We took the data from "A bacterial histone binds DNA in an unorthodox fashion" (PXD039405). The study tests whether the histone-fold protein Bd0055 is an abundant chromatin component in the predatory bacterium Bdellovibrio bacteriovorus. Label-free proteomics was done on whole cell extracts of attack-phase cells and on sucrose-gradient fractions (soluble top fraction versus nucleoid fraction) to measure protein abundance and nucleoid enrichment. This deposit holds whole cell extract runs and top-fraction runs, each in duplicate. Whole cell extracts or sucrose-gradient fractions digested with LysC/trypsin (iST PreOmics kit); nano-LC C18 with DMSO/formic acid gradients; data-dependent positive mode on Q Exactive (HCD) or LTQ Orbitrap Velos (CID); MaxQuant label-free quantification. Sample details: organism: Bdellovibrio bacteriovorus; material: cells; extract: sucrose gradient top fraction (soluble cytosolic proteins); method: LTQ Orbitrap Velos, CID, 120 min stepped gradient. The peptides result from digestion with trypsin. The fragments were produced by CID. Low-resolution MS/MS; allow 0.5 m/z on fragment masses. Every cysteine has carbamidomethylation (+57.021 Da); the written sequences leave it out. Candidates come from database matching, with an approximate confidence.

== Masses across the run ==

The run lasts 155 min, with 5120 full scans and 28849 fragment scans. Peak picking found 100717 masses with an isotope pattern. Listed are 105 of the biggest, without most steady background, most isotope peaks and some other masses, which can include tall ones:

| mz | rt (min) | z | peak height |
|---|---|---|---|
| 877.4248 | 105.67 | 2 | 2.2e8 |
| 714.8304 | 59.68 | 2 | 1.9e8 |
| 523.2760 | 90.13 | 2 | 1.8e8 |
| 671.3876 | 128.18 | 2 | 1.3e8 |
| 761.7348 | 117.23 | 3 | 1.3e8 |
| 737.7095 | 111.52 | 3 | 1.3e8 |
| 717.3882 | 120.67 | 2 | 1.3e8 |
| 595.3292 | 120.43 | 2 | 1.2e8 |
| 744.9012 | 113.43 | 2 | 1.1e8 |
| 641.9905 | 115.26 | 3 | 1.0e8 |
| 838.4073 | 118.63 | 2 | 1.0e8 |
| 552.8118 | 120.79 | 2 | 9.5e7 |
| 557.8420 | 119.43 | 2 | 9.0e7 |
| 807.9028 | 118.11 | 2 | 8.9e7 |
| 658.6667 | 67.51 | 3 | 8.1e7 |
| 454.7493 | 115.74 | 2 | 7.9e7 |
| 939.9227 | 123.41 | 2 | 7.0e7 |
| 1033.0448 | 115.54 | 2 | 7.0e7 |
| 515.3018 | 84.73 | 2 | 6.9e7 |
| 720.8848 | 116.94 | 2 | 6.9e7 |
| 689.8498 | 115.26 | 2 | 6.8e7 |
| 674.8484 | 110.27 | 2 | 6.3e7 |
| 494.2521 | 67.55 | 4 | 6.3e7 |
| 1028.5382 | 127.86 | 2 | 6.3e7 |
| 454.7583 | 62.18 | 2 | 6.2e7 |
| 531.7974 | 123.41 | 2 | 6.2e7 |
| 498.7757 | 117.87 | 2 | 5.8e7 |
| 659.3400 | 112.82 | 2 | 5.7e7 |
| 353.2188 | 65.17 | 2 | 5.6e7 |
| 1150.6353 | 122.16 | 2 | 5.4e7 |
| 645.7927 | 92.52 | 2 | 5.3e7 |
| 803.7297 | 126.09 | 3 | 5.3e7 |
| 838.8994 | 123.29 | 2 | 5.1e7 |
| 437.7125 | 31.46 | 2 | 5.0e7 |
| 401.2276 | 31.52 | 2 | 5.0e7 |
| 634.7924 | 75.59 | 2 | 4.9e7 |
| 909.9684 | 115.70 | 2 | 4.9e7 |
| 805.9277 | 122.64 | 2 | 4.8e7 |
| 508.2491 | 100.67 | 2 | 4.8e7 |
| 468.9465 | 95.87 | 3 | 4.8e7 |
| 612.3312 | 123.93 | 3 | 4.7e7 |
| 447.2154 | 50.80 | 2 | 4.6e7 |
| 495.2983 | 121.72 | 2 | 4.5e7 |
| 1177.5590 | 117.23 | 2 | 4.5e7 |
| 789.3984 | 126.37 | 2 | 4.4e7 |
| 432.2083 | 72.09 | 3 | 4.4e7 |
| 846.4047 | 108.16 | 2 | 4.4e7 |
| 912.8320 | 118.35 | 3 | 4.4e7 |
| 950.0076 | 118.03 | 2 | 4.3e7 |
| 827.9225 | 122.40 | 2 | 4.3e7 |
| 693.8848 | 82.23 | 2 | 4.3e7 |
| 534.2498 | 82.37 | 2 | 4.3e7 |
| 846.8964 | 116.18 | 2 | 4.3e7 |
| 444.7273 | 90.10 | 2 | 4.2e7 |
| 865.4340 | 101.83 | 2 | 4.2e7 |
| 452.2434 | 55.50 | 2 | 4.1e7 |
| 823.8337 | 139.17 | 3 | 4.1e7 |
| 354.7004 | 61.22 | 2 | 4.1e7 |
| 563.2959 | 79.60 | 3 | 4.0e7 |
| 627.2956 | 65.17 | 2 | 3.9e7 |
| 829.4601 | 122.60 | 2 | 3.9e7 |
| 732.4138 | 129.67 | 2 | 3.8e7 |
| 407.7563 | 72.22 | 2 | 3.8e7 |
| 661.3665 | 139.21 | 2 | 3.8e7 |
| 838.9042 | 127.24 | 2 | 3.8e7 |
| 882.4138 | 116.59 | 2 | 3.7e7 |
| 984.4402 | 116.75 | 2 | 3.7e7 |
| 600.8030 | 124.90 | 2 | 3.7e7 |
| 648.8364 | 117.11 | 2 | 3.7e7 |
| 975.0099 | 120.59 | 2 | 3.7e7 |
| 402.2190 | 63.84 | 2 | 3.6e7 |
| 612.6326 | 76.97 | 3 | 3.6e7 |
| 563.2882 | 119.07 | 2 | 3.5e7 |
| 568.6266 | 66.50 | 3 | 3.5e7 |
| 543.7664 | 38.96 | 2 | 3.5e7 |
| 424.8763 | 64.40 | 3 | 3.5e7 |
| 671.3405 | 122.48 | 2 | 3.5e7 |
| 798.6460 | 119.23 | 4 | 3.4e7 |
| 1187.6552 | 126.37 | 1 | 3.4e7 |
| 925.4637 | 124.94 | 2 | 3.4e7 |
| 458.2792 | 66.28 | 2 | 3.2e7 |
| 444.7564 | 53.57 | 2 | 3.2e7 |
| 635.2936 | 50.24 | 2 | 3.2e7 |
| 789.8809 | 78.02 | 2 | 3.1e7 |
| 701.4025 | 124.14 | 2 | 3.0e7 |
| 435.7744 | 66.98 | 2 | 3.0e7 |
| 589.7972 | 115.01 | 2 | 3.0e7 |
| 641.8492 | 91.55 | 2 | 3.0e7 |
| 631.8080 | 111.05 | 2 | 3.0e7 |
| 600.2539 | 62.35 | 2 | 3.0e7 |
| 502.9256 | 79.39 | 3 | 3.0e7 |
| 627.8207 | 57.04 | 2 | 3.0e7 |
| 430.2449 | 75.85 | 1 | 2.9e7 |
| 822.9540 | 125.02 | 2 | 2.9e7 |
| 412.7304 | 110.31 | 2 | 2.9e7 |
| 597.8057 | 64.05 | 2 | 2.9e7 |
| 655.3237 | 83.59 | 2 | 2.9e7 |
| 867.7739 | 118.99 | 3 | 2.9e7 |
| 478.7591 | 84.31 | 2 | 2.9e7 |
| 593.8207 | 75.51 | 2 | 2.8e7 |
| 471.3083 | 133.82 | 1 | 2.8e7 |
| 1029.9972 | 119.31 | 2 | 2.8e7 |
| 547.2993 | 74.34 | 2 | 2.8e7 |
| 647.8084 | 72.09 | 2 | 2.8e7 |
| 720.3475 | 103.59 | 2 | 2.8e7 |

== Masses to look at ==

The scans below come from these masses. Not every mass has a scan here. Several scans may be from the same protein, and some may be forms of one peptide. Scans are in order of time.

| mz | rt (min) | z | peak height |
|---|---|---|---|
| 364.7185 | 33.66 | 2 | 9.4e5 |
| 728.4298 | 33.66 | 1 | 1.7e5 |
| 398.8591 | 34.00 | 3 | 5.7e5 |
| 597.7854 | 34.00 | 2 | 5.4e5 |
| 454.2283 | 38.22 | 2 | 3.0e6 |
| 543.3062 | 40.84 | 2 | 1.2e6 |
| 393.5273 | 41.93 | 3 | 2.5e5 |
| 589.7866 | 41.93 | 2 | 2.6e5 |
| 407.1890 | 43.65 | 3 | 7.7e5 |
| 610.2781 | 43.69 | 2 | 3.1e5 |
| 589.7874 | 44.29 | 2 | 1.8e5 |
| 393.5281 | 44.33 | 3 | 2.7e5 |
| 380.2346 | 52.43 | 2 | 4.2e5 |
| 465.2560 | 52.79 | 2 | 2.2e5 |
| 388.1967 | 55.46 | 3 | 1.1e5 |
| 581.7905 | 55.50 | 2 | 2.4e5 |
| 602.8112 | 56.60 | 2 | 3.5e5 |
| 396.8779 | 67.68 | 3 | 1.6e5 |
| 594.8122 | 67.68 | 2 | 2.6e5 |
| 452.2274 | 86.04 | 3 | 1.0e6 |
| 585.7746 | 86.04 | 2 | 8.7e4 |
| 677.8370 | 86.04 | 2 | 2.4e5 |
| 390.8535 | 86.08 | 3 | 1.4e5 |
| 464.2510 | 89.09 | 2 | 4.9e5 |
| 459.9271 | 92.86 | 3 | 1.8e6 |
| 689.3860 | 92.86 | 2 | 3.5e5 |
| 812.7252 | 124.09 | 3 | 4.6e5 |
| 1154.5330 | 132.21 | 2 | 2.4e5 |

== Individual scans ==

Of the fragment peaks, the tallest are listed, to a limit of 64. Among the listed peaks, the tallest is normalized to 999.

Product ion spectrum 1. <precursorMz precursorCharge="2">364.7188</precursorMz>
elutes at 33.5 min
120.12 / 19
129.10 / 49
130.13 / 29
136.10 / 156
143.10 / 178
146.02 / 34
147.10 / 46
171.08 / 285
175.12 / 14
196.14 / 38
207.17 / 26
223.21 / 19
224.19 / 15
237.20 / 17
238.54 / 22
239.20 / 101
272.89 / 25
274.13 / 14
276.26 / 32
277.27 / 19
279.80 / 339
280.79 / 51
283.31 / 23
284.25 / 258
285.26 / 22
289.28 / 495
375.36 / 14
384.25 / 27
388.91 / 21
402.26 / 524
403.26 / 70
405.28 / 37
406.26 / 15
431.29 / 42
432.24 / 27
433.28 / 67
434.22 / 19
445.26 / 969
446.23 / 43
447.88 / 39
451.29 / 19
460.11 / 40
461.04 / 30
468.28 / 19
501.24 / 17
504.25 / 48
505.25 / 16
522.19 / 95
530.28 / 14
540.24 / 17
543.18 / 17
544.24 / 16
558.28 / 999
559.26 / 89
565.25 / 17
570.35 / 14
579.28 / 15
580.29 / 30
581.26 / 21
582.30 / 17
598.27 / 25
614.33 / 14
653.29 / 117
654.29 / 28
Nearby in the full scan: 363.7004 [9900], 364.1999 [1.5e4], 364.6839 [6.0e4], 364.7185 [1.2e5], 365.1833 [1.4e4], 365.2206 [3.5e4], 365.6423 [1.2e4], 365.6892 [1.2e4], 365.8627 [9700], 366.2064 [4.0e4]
Match: AVLPSNK, 90%
Protein: uroporphyrinogen decarboxylase (hemE, Q6MHT6)
Fragment ions:
* 147.10 = y1
* 445.26 = y4
* 558.28 = y5
* 279.80 = y5²⁺
* 171.08 = b2
* 284.25 = b3
* 129.10 = y1-H2O
* 143.10 = a2
* 446.23 = y4+i
* 559.26 = y5+i

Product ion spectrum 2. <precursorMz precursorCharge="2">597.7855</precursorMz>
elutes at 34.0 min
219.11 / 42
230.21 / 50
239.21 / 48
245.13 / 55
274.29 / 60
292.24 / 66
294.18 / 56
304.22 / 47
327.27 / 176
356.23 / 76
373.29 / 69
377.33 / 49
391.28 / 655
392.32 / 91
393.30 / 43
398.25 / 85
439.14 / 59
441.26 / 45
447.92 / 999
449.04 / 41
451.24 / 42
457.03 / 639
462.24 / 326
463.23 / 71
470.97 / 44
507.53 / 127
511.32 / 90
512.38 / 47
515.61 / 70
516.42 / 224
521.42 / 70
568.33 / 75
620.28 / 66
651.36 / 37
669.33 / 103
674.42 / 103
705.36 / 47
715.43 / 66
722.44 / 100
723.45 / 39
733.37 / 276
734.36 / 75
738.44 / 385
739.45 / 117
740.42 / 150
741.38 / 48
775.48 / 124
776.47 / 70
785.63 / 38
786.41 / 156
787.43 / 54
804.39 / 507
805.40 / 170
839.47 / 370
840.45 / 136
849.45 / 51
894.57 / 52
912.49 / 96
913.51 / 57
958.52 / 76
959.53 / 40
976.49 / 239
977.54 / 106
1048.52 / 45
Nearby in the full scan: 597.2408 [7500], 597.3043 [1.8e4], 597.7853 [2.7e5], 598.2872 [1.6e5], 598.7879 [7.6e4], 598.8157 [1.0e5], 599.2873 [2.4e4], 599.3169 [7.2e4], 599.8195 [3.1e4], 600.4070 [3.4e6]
Match: AM[Oxidation]HTYLAPM[Oxidation]K, 99%
Protein: uroporphyrinogen decarboxylase (hemE, Q6MHT6)
Fragment ions:
* 294.18 = y2
* 391.28 = y3
* 462.24 = y4
* 738.44 = y6
* 839.47 = y7
* 976.49 = y8
* 219.11 = b2
* 356.23 = b3
* 457.03 = b4
* 620.28 = b5
* 733.37 = b6
* 804.39 = b7
* 1048.52 = b9
* 373.29 = y3-H2O
* 958.52 = y8-H2O
* 439.14 = b4-H2O
* 715.43 = b6-H2O
* 786.41 = b7-H2O
* 705.36 = a6
* 392.32 = y3+i
* 463.23 = y4+i
* 734.36 = b6+i
* 739.45 = y6+i
* 787.43 = b7-H2O+i
* 805.40 = b7+i
* 840.45 = y7+i
* 977.54 = y8+i

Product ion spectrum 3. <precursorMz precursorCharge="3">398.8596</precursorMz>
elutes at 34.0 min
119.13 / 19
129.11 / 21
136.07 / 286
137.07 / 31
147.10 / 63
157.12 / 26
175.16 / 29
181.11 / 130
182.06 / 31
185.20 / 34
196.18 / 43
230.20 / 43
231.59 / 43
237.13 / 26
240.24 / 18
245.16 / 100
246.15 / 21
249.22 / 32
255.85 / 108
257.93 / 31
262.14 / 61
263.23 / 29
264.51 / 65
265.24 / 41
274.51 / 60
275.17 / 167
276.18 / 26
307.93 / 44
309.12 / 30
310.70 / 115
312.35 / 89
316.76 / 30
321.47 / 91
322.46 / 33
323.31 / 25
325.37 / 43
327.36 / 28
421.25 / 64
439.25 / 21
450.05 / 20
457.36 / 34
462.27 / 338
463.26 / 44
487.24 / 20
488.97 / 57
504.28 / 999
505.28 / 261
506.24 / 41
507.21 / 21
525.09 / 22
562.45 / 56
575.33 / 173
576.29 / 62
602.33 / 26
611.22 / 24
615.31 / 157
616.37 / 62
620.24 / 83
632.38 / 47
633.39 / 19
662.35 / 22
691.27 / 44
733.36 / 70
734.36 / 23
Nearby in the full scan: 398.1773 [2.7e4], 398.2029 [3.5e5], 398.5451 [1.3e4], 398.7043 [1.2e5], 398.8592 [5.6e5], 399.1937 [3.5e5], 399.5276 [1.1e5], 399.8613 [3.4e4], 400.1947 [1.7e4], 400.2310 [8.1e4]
The same neutral mass as scan 2, at another charge and at about the same time. Recurring here: that scan's b5, b6 and y4.
Match: AM[Oxidation]HTYLAPM[Oxidation]K, 99%
Protein: uroporphyrinogen decarboxylase (hemE, Q6MHT6)
Fragment ions:
* 147.10 = y1
* 462.27 = y4
* 575.33 = y5
* 620.24 = b5
* 310.70 = b5²⁺
* 733.36 = b6
* 129.11 = y1-H2O
* 136.07 = imm(Y)
* 463.26 = y4+i
* 576.29 = y5+i
* 734.36 = b6+i

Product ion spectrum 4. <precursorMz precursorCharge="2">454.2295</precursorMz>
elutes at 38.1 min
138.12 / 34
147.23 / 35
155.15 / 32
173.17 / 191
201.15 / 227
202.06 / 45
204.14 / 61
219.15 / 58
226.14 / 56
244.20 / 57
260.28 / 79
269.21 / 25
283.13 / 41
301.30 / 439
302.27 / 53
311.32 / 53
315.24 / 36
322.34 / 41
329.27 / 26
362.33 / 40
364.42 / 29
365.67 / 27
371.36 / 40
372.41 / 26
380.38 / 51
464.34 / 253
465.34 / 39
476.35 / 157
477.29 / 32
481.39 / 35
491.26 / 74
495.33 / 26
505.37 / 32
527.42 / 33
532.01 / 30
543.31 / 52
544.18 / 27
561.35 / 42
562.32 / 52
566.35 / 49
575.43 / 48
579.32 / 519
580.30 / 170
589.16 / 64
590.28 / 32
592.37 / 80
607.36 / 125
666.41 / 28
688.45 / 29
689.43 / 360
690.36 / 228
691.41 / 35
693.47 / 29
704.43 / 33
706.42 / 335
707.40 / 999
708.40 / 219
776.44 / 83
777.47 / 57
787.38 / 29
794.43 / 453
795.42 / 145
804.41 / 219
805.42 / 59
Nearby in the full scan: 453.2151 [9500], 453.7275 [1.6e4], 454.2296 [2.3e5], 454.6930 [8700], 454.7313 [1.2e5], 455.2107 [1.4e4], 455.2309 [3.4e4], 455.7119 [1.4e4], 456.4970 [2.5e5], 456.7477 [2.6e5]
Match: LSQDYPGK, 99%
Protein: uroporphyrinogen decarboxylase (hemE, Q6MHT6)
Fragment ions:
* 147.23 = y1
* 204.14 = y2
* 464.34 = y4
* 579.32 = y5
* 707.40 = y6
* 794.43 = y7
* 201.15 = b2
* 329.27 = b3
* 607.36 = b5
* 704.43 = b6
* 561.35 = y5-H2O
* 562.32 = y5-NH3
* 776.44 = y7-H2O
* 311.32 = b3-H2O
* 173.17 = a2
* 301.30 = y3 or a3
* 465.34 = y4+i
* 580.30 = y5+i
* 708.40 = y6+i
* 795.42 = y7+i

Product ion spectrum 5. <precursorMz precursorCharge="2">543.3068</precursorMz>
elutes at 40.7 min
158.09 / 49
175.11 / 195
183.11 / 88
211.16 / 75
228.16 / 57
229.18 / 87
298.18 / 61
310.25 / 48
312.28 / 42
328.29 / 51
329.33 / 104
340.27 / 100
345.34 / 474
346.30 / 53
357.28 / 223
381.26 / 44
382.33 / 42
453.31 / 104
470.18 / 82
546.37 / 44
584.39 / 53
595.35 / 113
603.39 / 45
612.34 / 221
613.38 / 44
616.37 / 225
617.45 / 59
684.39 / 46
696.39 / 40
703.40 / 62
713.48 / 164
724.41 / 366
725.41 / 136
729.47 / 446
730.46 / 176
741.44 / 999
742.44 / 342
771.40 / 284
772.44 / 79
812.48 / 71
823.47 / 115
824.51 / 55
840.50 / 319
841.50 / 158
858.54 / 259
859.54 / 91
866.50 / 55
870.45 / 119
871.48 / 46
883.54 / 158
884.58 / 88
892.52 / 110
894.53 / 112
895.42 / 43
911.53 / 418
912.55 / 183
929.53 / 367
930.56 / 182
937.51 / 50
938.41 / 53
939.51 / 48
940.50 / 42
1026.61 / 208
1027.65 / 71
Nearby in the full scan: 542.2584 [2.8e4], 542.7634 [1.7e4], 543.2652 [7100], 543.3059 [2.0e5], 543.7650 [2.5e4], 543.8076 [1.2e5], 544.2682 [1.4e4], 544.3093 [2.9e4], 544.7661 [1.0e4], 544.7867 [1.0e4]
Match: RAELAAEVAR, 99%
Protein: uroporphyrinogen decarboxylase (hemE, Q6MHT6)
Fragment ions:
* 175.11 = y1
* 345.34 = y3
* 616.37 = y6
* 729.47 = y7
* 858.54 = y8
* 929.53 = y9
* 357.28 = b3
* 470.18 = b4
* 612.34 = b6
* 741.44 = b7
* 840.50 = b8
* 911.53 = b9
* 158.09 = y1-NH3
* 229.18 = y2-NH3
* 328.29 = y3-NH3
* 211.16 = b2-NH3
* 340.27 = b3-NH3
* 453.31 = b4-NH3
* 595.35 = b6-NH3
* 724.41 = b7-NH3
* 823.47 = b8-NH3
* 894.53 = b9-NH3
* 329.33 = a3
* 584.39 = a6
* 812.48 = a8
* 883.54 = a9
* 613.38 = b6+i
* 617.45 = y6+i
* 725.41 = b7-NH3+i
* 730.46 = y7+i
* 742.44 = b7+i
* 824.51 = b8-NH3+i
* 859.54 = y8+i
* 895.42 = b9-NH3+i
* 930.56 = y9+i

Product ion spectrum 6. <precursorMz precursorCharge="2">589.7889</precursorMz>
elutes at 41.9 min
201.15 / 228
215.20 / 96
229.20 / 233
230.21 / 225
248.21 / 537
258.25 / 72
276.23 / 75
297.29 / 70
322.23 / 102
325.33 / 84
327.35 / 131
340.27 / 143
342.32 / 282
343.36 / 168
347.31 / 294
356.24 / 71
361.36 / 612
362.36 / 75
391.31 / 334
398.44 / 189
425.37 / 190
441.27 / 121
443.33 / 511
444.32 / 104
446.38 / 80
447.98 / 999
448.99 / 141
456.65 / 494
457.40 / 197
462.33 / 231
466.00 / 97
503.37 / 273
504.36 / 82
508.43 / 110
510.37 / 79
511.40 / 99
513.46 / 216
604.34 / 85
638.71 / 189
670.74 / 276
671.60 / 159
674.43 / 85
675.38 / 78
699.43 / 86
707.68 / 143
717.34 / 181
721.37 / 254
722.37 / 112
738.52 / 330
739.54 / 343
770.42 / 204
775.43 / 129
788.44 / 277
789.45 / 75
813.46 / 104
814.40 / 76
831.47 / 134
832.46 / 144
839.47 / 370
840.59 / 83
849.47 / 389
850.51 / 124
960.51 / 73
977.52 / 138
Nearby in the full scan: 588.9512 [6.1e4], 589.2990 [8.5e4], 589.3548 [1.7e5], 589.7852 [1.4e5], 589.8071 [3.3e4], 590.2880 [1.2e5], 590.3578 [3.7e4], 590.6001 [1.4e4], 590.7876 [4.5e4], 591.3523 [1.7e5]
Against scan 2, the neutral mass is about 15.99 Da lighter. Recurring here: that scan's y3, y4, y6 and y7. Moved by the same mass: scan 2's b3 to 340.27, b4 to 441.27, b5 to 604.34, b6 to 717.34, b7 to 788.44.
Match: AMHTYLAPM[Oxidation]K, 99%
Protein: uroporphyrinogen decarboxylase (hemE, Q6MHT6)
Fragment ions:
* 391.31 = y3
* 462.33 = y4
* 738.52 = y6
* 839.47 = y7
* 340.27 = b3
* 441.27 = b4
* 604.34 = b5
* 717.34 = b6
* 788.44 = b7
* 443.33 = b8²⁺
* 276.23 = y2-H2O
* 322.23 = b3-H2O
* 699.43 = b6-H2O
* 770.42 = b7-H2O
* 789.45 = b7+i
* 840.59 = y7+i

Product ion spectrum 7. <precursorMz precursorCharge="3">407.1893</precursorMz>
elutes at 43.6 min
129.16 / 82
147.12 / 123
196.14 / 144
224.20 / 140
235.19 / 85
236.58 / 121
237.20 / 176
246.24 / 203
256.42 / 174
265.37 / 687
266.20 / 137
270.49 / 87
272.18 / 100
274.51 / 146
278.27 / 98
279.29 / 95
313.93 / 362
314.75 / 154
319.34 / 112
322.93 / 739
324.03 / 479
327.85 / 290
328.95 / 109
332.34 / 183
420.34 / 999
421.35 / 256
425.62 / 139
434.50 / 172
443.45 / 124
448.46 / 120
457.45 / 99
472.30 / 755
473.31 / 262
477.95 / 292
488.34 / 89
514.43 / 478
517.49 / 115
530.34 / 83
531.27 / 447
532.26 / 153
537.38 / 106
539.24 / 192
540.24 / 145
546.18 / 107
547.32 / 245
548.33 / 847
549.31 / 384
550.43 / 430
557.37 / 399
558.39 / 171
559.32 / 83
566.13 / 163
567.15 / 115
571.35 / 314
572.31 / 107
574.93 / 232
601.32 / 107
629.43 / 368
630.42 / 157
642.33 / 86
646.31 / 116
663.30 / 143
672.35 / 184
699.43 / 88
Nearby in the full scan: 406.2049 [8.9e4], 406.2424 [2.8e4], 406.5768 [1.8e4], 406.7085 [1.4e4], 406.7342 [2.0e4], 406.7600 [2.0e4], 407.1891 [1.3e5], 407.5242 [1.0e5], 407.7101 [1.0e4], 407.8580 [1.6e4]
Match: ANHSFDQLCK, 99%
Protein: uroporphyrinogen decarboxylase (hemE, Q6MHT6)
Fragment ions:
* 147.12 = y1
* 420.34 = y3
* 548.33 = y4
* 663.30 = y5
* 332.34 = y5²⁺
* 574.93 = y9²⁺
* 557.37 = b5
* 672.35 = b6
* 457.45 = b8²⁺
* 537.38 = b9²⁺
* 129.16 = y1-H2O
* 530.34 = y4-H2O
* 421.35 = y3+i
* 549.31 = y4+i
* 558.39 = b5+i

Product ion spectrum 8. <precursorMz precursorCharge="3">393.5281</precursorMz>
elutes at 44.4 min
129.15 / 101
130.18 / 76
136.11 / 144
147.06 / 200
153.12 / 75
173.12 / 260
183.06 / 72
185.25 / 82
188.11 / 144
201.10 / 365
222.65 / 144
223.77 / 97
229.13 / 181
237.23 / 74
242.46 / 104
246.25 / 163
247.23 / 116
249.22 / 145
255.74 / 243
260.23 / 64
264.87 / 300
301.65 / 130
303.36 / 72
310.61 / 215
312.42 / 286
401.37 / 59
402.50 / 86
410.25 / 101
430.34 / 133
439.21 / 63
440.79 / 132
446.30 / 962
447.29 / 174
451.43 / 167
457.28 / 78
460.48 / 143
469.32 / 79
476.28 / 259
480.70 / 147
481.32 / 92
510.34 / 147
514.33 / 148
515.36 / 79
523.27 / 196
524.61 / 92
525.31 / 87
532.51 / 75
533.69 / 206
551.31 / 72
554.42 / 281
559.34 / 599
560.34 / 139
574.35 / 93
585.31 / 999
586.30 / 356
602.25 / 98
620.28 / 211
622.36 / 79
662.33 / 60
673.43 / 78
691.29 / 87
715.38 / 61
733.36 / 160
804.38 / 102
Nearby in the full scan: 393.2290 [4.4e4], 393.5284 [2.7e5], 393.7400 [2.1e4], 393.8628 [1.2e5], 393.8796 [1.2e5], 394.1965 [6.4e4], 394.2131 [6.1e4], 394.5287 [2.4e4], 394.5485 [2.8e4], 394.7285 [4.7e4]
Compared with scan 2, this peptide measures about 15.99 Da lighter. The peaks in common include that scan's b4, b5, b6 and b7. Shifted by that mass: scan 2's y4 to 446.30.
Match: AM[Oxidation]HTYLAPMK, 99%
Protein: uroporphyrinogen decarboxylase (hemE, Q6MHT6)
Fragment ions:
* 147.06 = y1
* 188.11 = y3²⁺
* 446.30 = y4
* 559.34 = y5
* 480.70 = y8²⁺
* 554.42 = y9²⁺
* 457.28 = b4
* 229.13 = b4²⁺
* 620.28 = b5
* 310.61 = b5²⁺
* 733.36 = b6
* 804.38 = b7
* 451.43 = b8²⁺
* 129.15 = y1-H2O
* 260.23 = y2-H2O
* 201.10 = b2-H2O
* 439.21 = b4-H2O
* 602.25 = b5-H2O
* 301.65 = b5-H2O²⁺
* 715.38 = b6-H2O
* 136.11 = imm(Y)
* 447.29 = y4+i
* 560.34 = y5+i

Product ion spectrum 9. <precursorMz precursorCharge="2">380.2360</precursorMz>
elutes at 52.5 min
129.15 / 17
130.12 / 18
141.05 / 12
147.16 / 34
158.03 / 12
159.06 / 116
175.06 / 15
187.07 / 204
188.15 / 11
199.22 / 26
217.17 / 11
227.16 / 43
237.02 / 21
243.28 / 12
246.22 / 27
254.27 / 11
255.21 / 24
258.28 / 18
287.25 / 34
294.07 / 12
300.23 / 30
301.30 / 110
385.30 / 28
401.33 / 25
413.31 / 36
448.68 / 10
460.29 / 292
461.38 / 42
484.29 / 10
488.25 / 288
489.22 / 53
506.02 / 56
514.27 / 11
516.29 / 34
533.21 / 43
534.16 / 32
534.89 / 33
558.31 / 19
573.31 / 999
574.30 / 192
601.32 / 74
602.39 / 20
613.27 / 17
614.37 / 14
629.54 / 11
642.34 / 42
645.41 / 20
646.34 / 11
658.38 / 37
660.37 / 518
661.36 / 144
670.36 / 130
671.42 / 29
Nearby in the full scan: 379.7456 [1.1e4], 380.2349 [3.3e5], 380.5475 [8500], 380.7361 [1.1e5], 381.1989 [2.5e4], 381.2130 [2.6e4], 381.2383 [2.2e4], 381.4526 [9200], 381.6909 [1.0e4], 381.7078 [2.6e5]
Match: VSLIAEK, 99%
Protein: Calcineurin-like phosphoesterase domain-containing protein (Bd0054, Q6MRM2)
Fragment ions:
* 147.16 = y1
* 460.29 = y4
* 573.31 = y5
* 287.25 = y5²⁺
* 660.37 = y6
* 187.07 = b2
* 300.23 = b3
* 413.31 = b4
* 642.34 = y6-H2O
* 159.06 = a2
* 385.30 = a4
* 461.38 = y4+i
* 574.30 = y5+i
* 661.36 = y6+i

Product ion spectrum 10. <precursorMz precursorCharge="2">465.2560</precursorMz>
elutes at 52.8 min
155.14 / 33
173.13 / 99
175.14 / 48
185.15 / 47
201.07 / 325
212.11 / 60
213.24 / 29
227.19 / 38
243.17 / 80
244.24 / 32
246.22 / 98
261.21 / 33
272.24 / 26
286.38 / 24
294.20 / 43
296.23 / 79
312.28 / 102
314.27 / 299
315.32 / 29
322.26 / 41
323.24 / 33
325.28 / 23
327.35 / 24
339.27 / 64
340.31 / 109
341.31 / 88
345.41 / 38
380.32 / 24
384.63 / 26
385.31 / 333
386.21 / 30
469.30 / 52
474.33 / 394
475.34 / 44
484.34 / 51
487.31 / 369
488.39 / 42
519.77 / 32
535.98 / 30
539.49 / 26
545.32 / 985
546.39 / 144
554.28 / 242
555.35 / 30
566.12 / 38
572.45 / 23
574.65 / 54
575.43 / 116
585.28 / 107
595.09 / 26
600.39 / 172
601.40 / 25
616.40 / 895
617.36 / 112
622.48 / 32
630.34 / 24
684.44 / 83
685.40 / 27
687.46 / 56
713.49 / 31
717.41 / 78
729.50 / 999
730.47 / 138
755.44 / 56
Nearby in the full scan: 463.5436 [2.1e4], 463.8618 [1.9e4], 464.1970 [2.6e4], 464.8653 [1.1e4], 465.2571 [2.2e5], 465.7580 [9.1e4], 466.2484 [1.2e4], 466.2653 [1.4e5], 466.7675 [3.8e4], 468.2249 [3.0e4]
Against scan 5, this peptide measures about 156.10 Da lighter. Recurring here: that scan's y1, y3, y6 and y7. Moved by the same mass: scan 5's b3 to 201.07 (b2 here), b4 to 314.27 (b3 here), b7 to 585.28 (b6 here), b8 to 684.44 (b7 here), b9 to 755.44 (b8 here).
Match: AELAAEVAR, 99%
Protein: uroporphyrinogen decarboxylase (hemE, Q6MHT6)
Fragment ions:
* 175.14 = y1
* 246.22 = y2
* 345.41 = y3
* 474.33 = y4
* 545.32 = y5
* 616.40 = y6
* 729.50 = y7
* 201.07 = b2
* 314.27 = b3
* 385.31 = b4
* 585.28 = b6
* 684.44 = b7
* 755.44 = b8
* 296.23 = b3-H2O
* 173.13 = a2
* 386.21 = b4+i
* 475.34 = y4+i
* 546.39 = y5+i
* 617.36 = y6+i
* 685.40 = b7+i
* 730.47 = y7+i

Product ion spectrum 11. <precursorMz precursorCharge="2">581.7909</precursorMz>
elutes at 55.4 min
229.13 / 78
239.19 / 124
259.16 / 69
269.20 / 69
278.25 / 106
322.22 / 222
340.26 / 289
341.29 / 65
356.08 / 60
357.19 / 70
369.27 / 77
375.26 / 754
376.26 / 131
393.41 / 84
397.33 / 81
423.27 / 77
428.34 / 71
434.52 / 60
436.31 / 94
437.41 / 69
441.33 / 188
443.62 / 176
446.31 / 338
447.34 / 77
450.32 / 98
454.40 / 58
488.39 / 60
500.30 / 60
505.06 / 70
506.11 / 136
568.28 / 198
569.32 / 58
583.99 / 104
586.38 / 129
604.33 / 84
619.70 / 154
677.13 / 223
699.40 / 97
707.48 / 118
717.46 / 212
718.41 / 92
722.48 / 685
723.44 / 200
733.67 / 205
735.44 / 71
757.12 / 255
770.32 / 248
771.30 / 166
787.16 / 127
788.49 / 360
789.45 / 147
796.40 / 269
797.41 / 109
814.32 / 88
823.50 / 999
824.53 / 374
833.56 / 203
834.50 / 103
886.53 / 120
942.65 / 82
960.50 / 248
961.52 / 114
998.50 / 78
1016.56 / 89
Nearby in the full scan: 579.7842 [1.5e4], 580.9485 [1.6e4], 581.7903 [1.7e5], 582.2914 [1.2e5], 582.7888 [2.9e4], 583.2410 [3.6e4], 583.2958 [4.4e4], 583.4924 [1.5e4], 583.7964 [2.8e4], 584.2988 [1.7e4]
Against scan 8, this peptide measures about 16.00 Da lighter. The peaks in common include that scan's y4. Shifted by that mass: that scan's b4 to 441.33, b5 to 604.33, b6 to 717.46, b7 to 788.49.
Match: AMHTYLAPMK, 99%
Protein: uroporphyrinogen decarboxylase (hemE, Q6MHT6)
Fragment ions:
* 278.25 = y2
* 375.26 = y3
* 446.31 = y4
* 722.48 = y6
* 823.50 = y7
* 960.50 = y8
* 340.26 = b3
* 441.33 = b4
* 604.33 = b5
* 717.46 = b6
* 788.49 = b7
* 1016.56 = b9
* 357.19 = y3-H2O
* 428.34 = y4-H2O
* 322.22 = b3-H2O
* 423.27 = b4-H2O
* 586.38 = b5-H2O
* 699.40 = b6-H2O
* 998.50 = b9-H2O
* 376.26 = y3+i
* 447.34 = y4+i
* 718.41 = b6+i
* 723.44 = y6+i
* 789.45 = b7+i
* 824.53 = y7+i
* 961.52 = y8+i

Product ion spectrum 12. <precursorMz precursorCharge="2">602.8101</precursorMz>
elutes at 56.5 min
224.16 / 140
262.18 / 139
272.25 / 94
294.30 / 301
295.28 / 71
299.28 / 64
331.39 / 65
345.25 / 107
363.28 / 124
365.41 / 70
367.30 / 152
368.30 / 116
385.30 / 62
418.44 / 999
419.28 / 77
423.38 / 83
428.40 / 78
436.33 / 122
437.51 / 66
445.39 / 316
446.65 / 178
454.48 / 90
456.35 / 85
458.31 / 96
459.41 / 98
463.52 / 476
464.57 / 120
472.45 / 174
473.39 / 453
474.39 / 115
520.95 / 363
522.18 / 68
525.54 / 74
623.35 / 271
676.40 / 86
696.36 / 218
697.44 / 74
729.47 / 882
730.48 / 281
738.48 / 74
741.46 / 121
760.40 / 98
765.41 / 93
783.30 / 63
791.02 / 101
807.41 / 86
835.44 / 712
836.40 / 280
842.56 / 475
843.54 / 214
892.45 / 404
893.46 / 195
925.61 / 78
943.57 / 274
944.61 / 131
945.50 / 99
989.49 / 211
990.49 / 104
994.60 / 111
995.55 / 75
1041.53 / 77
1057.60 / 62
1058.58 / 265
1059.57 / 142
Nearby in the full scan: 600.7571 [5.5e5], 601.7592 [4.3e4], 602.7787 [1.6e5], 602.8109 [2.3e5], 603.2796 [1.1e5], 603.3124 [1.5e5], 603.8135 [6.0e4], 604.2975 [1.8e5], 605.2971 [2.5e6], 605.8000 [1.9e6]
Match: M[Oxidation]NTLFHNALK, 99%
Protein: uroporphyrinogen decarboxylase (hemE, Q6MHT6)
Fragment ions:
* 331.39 = y3
* 445.39 = y4
* 729.47 = y6
* 365.41 = y6²⁺
* 842.56 = y7
* 943.57 = y8
* 472.45 = y8²⁺
* 1057.60 = y9
* 262.18 = b2
* 363.28 = b3
* 623.35 = b5
* 760.40 = b6
* 473.39 = b8²⁺
* 1058.58 = b9
* 428.40 = y4-NH3
* 925.61 = y8-H2O
* 463.52 = y8-H2O²⁺
* 345.25 = b3-H2O
* 458.31 = b4-H2O
* 1041.53 = b9-NH3
* 730.48 = y6+i
* 843.54 = y7+i
* 944.61 = y8+i
* 1059.57 = b9+i

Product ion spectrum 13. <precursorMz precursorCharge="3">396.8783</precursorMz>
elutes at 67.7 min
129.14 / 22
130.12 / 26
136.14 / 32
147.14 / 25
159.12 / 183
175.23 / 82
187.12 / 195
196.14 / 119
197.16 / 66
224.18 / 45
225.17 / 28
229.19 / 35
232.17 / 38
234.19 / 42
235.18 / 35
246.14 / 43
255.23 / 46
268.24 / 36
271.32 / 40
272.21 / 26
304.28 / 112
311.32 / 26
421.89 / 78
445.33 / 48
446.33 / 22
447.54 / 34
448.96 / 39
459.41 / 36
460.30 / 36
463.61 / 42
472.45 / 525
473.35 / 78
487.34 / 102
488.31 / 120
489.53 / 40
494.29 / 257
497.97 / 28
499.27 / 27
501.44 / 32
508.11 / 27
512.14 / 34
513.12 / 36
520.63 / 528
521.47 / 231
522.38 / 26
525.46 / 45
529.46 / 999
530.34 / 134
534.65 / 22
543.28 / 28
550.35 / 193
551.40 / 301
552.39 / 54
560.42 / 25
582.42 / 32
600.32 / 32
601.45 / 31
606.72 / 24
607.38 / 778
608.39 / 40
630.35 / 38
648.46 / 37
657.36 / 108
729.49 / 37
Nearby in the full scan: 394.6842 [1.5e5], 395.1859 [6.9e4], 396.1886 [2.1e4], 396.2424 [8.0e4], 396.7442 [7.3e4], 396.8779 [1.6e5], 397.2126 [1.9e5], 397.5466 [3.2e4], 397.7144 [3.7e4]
Compared with scan 12, the neutral mass is about 15.99 Da lighter. The peaks in common include that scan's y4, y6 and y8²⁺. Shifted by that mass: scan 12's b2 to 246.14, b5 to 607.38.
Match: MNTLFHNALK, 99%
Protein: uroporphyrinogen decarboxylase (hemE, Q6MHT6)
Fragment ions:
* 147.14 = y1
* 445.33 = y4
* 582.42 = y5
* 729.49 = y6
* 472.45 = y8²⁺
* 529.46 = y9²⁺
* 246.14 = b2
* 607.38 = b5
* 304.28 = b5²⁺
* 608.39 = b5+i

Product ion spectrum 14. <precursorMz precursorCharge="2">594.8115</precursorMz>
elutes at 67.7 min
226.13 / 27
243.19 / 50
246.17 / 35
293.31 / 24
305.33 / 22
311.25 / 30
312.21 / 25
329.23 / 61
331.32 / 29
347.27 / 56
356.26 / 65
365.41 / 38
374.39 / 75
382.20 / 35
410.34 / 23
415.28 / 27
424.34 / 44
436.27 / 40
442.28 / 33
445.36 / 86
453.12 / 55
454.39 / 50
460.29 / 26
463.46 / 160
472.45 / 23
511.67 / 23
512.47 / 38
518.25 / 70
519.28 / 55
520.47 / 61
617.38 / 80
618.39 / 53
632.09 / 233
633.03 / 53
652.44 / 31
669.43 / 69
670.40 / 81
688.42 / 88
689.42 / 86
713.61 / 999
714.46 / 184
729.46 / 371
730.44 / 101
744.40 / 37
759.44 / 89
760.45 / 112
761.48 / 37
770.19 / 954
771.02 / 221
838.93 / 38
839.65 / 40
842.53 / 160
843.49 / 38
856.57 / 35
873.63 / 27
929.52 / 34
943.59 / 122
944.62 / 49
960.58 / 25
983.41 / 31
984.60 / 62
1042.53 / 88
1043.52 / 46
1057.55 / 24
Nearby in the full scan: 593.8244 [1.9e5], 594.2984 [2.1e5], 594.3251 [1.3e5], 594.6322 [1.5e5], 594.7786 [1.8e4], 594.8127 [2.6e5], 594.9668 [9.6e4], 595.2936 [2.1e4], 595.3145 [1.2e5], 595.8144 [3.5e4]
The same neutral mass as scan 13, at another charge and at about the same time. Shared peaks include scan 13's b2, y4 and y6.
Match: MNTLFHNALK, 99%
Protein: uroporphyrinogen decarboxylase (hemE, Q6MHT6)
Fragment ions:
* 331.32 = y3
* 445.36 = y4
* 729.46 = y6
* 842.53 = y7
* 943.59 = y8
* 1057.55 = y9
* 246.17 = b2
* 347.27 = b3
* 460.29 = b4
* 744.40 = b6
* 929.52 = b8
* 1042.53 = b9
* 243.19 = y2-NH3
* 463.46 = y8-H2O²⁺
* 329.23 = b3-H2O
* 442.28 = b4-H2O
* 730.44 = y6+i
* 843.49 = y7+i
* 944.62 = y8+i
* 1043.52 = b9+i

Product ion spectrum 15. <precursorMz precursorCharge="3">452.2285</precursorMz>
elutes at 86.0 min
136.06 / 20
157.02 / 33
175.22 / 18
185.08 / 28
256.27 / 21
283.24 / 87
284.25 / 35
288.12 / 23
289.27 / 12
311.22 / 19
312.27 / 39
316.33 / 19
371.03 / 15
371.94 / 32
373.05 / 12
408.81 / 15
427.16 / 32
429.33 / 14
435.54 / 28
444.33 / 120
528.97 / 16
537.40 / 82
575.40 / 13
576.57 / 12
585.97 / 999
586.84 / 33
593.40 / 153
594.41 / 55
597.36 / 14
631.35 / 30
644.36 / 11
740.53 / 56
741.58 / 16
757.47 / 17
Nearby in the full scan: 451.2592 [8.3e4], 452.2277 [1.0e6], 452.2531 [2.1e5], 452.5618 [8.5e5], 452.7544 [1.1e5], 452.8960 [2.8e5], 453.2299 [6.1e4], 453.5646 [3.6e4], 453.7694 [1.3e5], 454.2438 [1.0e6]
Match: ALPWAGQGFDHR, 99%
Protein: uroporphyrinogen decarboxylase (hemE, Q6MHT6)
Fragment ions:
* 312.27 = y2
* 427.16 = y3
* 631.35 = y5
* 444.33 = y8²⁺
* 537.40 = y9²⁺
* 585.97 = y10²⁺
* 185.08 = b2

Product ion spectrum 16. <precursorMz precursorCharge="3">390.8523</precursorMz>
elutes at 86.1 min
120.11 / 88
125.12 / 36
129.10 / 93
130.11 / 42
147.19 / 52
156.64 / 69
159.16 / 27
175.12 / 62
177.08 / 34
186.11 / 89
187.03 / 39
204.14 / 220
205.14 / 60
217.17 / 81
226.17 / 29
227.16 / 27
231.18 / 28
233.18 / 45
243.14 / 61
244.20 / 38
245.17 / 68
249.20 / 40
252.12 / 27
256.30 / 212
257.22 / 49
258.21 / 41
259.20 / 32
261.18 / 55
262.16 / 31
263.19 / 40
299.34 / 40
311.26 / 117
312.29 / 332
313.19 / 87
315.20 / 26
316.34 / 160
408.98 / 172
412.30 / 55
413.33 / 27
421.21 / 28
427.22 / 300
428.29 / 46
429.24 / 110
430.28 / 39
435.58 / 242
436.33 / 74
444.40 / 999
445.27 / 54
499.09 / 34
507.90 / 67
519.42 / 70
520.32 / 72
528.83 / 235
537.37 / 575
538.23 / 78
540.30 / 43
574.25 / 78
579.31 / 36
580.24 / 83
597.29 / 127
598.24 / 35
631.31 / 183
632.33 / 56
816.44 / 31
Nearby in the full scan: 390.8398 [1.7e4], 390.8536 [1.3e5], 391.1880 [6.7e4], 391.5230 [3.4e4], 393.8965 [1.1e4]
Against scan 15, the neutral mass is about 184.13 Da lighter. The peaks in common include scan 15's y2, y3, y5, y8²⁺ and y9²⁺.
Match: PWAGQGFDHR, 99%
Protein: uroporphyrinogen decarboxylase (hemE, Q6MHT6)
Fragment ions:
* 175.12 = y1
* 312.29 = y2
* 427.22 = y3
* 574.25 = y4
* 631.31 = y5
* 316.34 = y5²⁺
* 816.44 = y7
* 408.98 = y7²⁺
* 444.40 = y8²⁺
* 537.37 = y9²⁺
* 412.30 = b4
* 540.30 = b5
* 597.29 = b6
* 579.31 = b6-H2O
* 580.24 = b6-NH3
* 120.11 = imm(F)
* 159.16 = imm(W)
* 428.29 = y3+i
* 598.24 = b6+i
* 632.33 = y5+i

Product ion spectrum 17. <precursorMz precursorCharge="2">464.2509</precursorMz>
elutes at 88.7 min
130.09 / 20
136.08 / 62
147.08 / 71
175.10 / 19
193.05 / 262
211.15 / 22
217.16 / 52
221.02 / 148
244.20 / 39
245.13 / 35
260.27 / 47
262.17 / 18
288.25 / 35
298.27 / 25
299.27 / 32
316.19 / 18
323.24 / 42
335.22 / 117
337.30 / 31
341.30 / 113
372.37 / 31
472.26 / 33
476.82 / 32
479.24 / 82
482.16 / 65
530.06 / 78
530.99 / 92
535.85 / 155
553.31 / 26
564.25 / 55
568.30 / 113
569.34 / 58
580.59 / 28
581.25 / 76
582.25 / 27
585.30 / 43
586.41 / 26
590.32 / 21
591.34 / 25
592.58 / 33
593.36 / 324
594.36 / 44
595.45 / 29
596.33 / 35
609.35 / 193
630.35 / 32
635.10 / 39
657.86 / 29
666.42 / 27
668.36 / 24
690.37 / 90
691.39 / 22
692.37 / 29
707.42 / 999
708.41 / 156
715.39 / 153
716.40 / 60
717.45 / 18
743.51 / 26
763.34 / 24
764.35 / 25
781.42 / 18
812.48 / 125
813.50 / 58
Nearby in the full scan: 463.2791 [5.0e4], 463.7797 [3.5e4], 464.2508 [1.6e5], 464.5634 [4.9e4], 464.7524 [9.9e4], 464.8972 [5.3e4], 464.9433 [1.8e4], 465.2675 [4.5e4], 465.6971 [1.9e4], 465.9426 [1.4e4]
Match: GYNFVSLK, 99%
Protein: Calcineurin-like phosphoesterase domain-containing protein (Bd0054, Q6MRM2)
Fragment ions:
* 147.08 = y1
* 260.27 = y2
* 593.36 = y5
* 707.42 = y6
* 221.02 = b2
* 335.22 = b3
* 482.16 = b4
* 581.25 = b5
* 668.36 = b6
* 781.42 = b7
* 130.09 = y1-NH3
* 690.37 = y6-NH3
* 564.25 = b5-NH3
* 763.34 = b7-H2O
* 764.35 = b7-NH3
* 193.05 = a2
* 136.08 = imm(Y)
* 582.25 = b5+i
* 594.36 = y5+i
* 691.39 = y6-NH3+i
* 708.41 = y6+i

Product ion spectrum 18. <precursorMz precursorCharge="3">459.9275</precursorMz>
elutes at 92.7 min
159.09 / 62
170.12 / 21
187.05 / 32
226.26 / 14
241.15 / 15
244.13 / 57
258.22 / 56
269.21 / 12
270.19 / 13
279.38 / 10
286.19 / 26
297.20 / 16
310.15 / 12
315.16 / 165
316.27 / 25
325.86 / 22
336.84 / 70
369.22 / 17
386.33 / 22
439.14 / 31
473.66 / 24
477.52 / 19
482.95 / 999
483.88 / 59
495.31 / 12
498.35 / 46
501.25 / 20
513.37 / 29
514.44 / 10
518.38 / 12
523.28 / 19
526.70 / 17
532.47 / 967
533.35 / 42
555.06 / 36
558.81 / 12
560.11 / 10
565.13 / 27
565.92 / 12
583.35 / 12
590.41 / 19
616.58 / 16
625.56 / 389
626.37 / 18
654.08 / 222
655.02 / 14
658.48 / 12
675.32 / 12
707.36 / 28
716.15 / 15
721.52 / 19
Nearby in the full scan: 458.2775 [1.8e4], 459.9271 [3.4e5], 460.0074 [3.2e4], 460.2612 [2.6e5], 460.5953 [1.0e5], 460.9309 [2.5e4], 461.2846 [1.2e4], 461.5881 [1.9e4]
Match: AGWVSGLGHGVLPK, 99%
Protein: uroporphyrinogen decarboxylase (hemE, Q6MHT6)
Fragment ions:
* 244.13 = y2
* 513.37 = y5
* 325.86 = y6²⁺
* 707.36 = y7
* 482.95 = y10²⁺
* 532.47 = y11²⁺
* 625.56 = y12²⁺
* 654.08 = y13²⁺
* 315.16 = b3
* 159.09 = imm(W)
* 514.44 = y5+i

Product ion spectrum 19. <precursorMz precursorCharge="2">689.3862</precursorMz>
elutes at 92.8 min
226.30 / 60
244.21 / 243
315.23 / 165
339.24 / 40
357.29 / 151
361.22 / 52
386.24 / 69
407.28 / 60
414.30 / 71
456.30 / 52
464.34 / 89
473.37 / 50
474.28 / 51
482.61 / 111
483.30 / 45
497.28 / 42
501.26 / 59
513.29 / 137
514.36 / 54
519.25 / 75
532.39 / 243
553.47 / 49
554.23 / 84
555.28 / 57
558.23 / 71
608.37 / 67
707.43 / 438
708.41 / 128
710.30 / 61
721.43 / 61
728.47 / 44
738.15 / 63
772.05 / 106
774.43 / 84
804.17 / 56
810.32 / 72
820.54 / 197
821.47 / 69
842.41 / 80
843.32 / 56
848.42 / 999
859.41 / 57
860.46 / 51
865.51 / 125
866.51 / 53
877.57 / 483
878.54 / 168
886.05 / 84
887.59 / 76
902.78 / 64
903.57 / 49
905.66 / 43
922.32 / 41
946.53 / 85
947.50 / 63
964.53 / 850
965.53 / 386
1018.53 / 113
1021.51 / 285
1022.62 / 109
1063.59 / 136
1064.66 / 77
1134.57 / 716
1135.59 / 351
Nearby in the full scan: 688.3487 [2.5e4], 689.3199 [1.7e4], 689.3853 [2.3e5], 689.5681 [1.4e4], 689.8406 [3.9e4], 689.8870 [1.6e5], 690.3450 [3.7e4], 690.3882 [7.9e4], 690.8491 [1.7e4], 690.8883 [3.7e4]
Same neutral mass as scan 18, at another charge and at about the same time. Recurring here: that scan's b3, y2, y5, y7 and y11²⁺.
Match: AGWVSGLGHGVLPK, 99%
Protein: uroporphyrinogen decarboxylase (hemE, Q6MHT6)
Fragment ions:
* 244.21 = y2
* 357.29 = y3
* 456.30 = y4
* 513.29 = y5
* 707.43 = y7
* 820.54 = y8
* 877.57 = y9
* 964.53 = y10
* 1063.59 = y11
* 532.39 = y11²⁺
* 315.23 = b3
* 414.30 = b4
* 501.26 = b5
* 558.23 = b6
* 728.47 = b8
* 865.51 = b9
* 1021.51 = b11
* 1134.57 = b12
* 339.24 = y3-H2O
* 946.53 = y10-H2O
* 483.30 = b5-H2O
* 710.30 = b8-H2O
* 386.24 = a4
* 473.37 = a5
* 514.36 = y5+i
* 708.41 = y7+i
* 821.47 = y8+i
* 866.51 = b9+i
* 878.54 = y9+i
* 965.53 = y10+i
* 1022.62 = b11+i
* 1064.66 = y11+i
* 1135.59 = b12+i

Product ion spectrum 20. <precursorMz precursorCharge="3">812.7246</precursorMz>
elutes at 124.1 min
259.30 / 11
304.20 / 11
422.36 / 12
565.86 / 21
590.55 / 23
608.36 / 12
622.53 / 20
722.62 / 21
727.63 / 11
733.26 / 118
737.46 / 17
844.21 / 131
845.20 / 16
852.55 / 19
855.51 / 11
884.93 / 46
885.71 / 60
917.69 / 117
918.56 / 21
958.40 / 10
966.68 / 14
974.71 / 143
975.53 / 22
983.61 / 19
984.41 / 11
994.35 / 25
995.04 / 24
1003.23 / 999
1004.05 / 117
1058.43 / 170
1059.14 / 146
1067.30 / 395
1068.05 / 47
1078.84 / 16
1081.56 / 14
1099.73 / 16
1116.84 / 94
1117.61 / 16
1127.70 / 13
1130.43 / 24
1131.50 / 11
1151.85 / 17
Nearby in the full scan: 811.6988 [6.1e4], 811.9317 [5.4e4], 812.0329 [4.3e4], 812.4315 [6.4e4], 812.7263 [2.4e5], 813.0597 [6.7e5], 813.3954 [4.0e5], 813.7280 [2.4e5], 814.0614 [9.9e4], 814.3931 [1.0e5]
Match: GFVQGNFDQSLLFMDEADFKK, 98%
Protein: uroporphyrinogen decarboxylase (hemE, Q6MHT6)
Fragment ions:
* 1130.43 = y9
* 565.86 = y9²⁺
* 722.62 = y12²⁺
* 844.21 = y14²⁺
* 917.69 = y15²⁺
* 974.71 = y16²⁺
* 1003.23 = y17²⁺
* 1067.30 = y18²⁺
* 1116.84 = y19²⁺
* 590.55 = y5-H2O
* 733.26 = b7-NH3
* 1058.43 = y18-H2O²⁺ or y18-NH3²⁺
* 1131.50 = y9+i

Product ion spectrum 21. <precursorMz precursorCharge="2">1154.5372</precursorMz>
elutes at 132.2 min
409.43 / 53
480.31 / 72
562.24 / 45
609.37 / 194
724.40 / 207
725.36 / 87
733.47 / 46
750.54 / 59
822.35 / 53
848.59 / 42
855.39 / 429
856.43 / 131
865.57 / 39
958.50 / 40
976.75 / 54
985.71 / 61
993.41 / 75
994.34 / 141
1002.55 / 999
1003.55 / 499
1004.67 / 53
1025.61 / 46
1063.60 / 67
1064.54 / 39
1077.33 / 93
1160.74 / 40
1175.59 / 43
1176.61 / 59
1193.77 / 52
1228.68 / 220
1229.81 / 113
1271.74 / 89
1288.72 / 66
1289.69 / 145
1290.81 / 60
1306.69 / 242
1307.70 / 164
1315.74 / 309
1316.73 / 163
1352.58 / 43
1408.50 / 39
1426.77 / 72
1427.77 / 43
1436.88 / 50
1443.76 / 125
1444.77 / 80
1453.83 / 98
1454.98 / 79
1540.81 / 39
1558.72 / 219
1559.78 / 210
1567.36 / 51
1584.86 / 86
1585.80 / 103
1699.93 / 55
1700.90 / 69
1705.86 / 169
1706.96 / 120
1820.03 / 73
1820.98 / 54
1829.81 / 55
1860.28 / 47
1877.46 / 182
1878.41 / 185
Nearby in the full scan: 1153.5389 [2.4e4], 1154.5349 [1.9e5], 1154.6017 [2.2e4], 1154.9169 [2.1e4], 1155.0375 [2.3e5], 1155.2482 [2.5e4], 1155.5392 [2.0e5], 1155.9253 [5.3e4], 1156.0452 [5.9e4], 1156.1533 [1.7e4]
Match: GFVQGNFDQSLLFMDEADFK, 99%
Protein: uroporphyrinogen decarboxylase (hemE, Q6MHT6)
Fragment ions:
* 409.43 = y3
* 480.31 = y4
* 609.37 = y5
* 724.40 = y6
* 855.39 = y7
* 1002.55 = y8
* 1228.68 = y10
* 1315.74 = y11
* 1443.76 = y12
* 1558.72 = y13
* 1705.86 = y14
* 1820.03 = y15
* 750.54 = b7
* 865.57 = b8
* 993.41 = b9
* 1193.77 = b11
* 1306.69 = b12
* 1453.83 = b13
* 1584.86 = b14
* 1699.93 = b15
* 1426.77 = y12-NH3
* 1540.81 = y13-H2O
* 733.47 = b7-NH3
* 1063.60 = b10-NH3
* 1175.59 = b11-H2O
* 1176.61 = b11-NH3
* 1288.72 = b12-H2O
* 1289.69 = b12-NH3
* 1436.88 = b13-NH3
* 725.36 = y6+i
* 856.43 = y7+i
* 1003.55 = y8+i
* 1064.54 = b10-NH3+i
* 1229.81 = y10+i
* 1290.81 = b12-NH3+i
* 1307.70 = b12+i
* 1316.73 = y11+i
* 1427.77 = y12-NH3+i
* 1444.77 = y12+i
* 1454.98 = b13+i
* 1559.78 = y13+i
* 1585.80 = b14+i
* 1700.90 = b15+i
* 1706.96 = y14+i
* 1820.98 = y15+i

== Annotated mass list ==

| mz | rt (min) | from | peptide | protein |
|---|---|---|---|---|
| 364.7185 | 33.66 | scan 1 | AVLPSNK | hemE |
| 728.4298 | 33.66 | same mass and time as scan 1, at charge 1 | AVLPSNK | hemE |
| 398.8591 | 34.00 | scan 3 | AM[Oxidation]HTYLAPM[Oxidation]K | hemE |
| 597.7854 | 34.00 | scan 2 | AM[Oxidation]HTYLAPM[Oxidation]K | hemE |
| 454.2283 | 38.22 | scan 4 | LSQDYPGK | hemE |
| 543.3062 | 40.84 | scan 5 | RAELAAEVAR | hemE |
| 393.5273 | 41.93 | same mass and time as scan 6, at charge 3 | AMHTYLAPM[Oxidation]K | hemE |
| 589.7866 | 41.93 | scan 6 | AMHTYLAPM[Oxidation]K | hemE |
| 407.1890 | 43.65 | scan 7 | ANHSFDQLCK | hemE |
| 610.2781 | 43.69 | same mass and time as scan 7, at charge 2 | ANHSFDQLCK | hemE |
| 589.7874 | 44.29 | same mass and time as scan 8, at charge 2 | AM[Oxidation]HTYLAPMK | hemE |
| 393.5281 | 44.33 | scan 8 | AM[Oxidation]HTYLAPMK | hemE |
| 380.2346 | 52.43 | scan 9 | VSLIAEK | Calcineurin-like phosphoesterase domain-containing protein (Q6MRM2) |
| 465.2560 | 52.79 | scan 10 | AELAAEVAR | hemE |
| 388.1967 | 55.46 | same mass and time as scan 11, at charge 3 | AMHTYLAPMK | hemE |
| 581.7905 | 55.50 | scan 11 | AMHTYLAPMK | hemE |
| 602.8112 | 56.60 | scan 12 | M[Oxidation]NTLFHNALK | hemE |
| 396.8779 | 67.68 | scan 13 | MNTLFHNALK | hemE |
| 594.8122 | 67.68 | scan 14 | MNTLFHNALK | hemE |
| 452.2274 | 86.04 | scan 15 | ALPWAGQGFDHR | hemE |
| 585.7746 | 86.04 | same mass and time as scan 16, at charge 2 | PWAGQGFDHR | hemE |
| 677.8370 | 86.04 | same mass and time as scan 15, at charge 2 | ALPWAGQGFDHR | hemE |
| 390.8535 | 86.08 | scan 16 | PWAGQGFDHR | hemE |
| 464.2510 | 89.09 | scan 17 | GYNFVSLK | Calcineurin-like phosphoesterase domain-containing protein (Q6MRM2) |
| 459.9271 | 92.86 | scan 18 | AGWVSGLGHGVLPK | hemE |
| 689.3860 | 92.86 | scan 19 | AGWVSGLGHGVLPK | hemE |
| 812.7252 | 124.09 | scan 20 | GFVQGNFDQSLLFMDEADFKK | hemE |
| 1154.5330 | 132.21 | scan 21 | GFVQGNFDQSLLFMDEADFK | hemE |

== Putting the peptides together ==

- Scans 1, 2, 3, 4, 5, 6, 7, 8, 10, 11, 12, 13, 14, 15, 16, 18, 19, 20 and 21: 12 peptides of uroporphyrinogen decarboxylase (hemE, Q6MHT6). These scans cover residues 1-10, 37-56, 127-133, 220-227, 246-257, 270-300 and 308-321 of its 339 residues.
- Scans 9 and 17: 2 peptides of Calcineurin-like phosphoesterase domain-containing protein (Bd0054, Q6MRM2). These scans cover residues 196-203 and 285-291 of its 473 residues.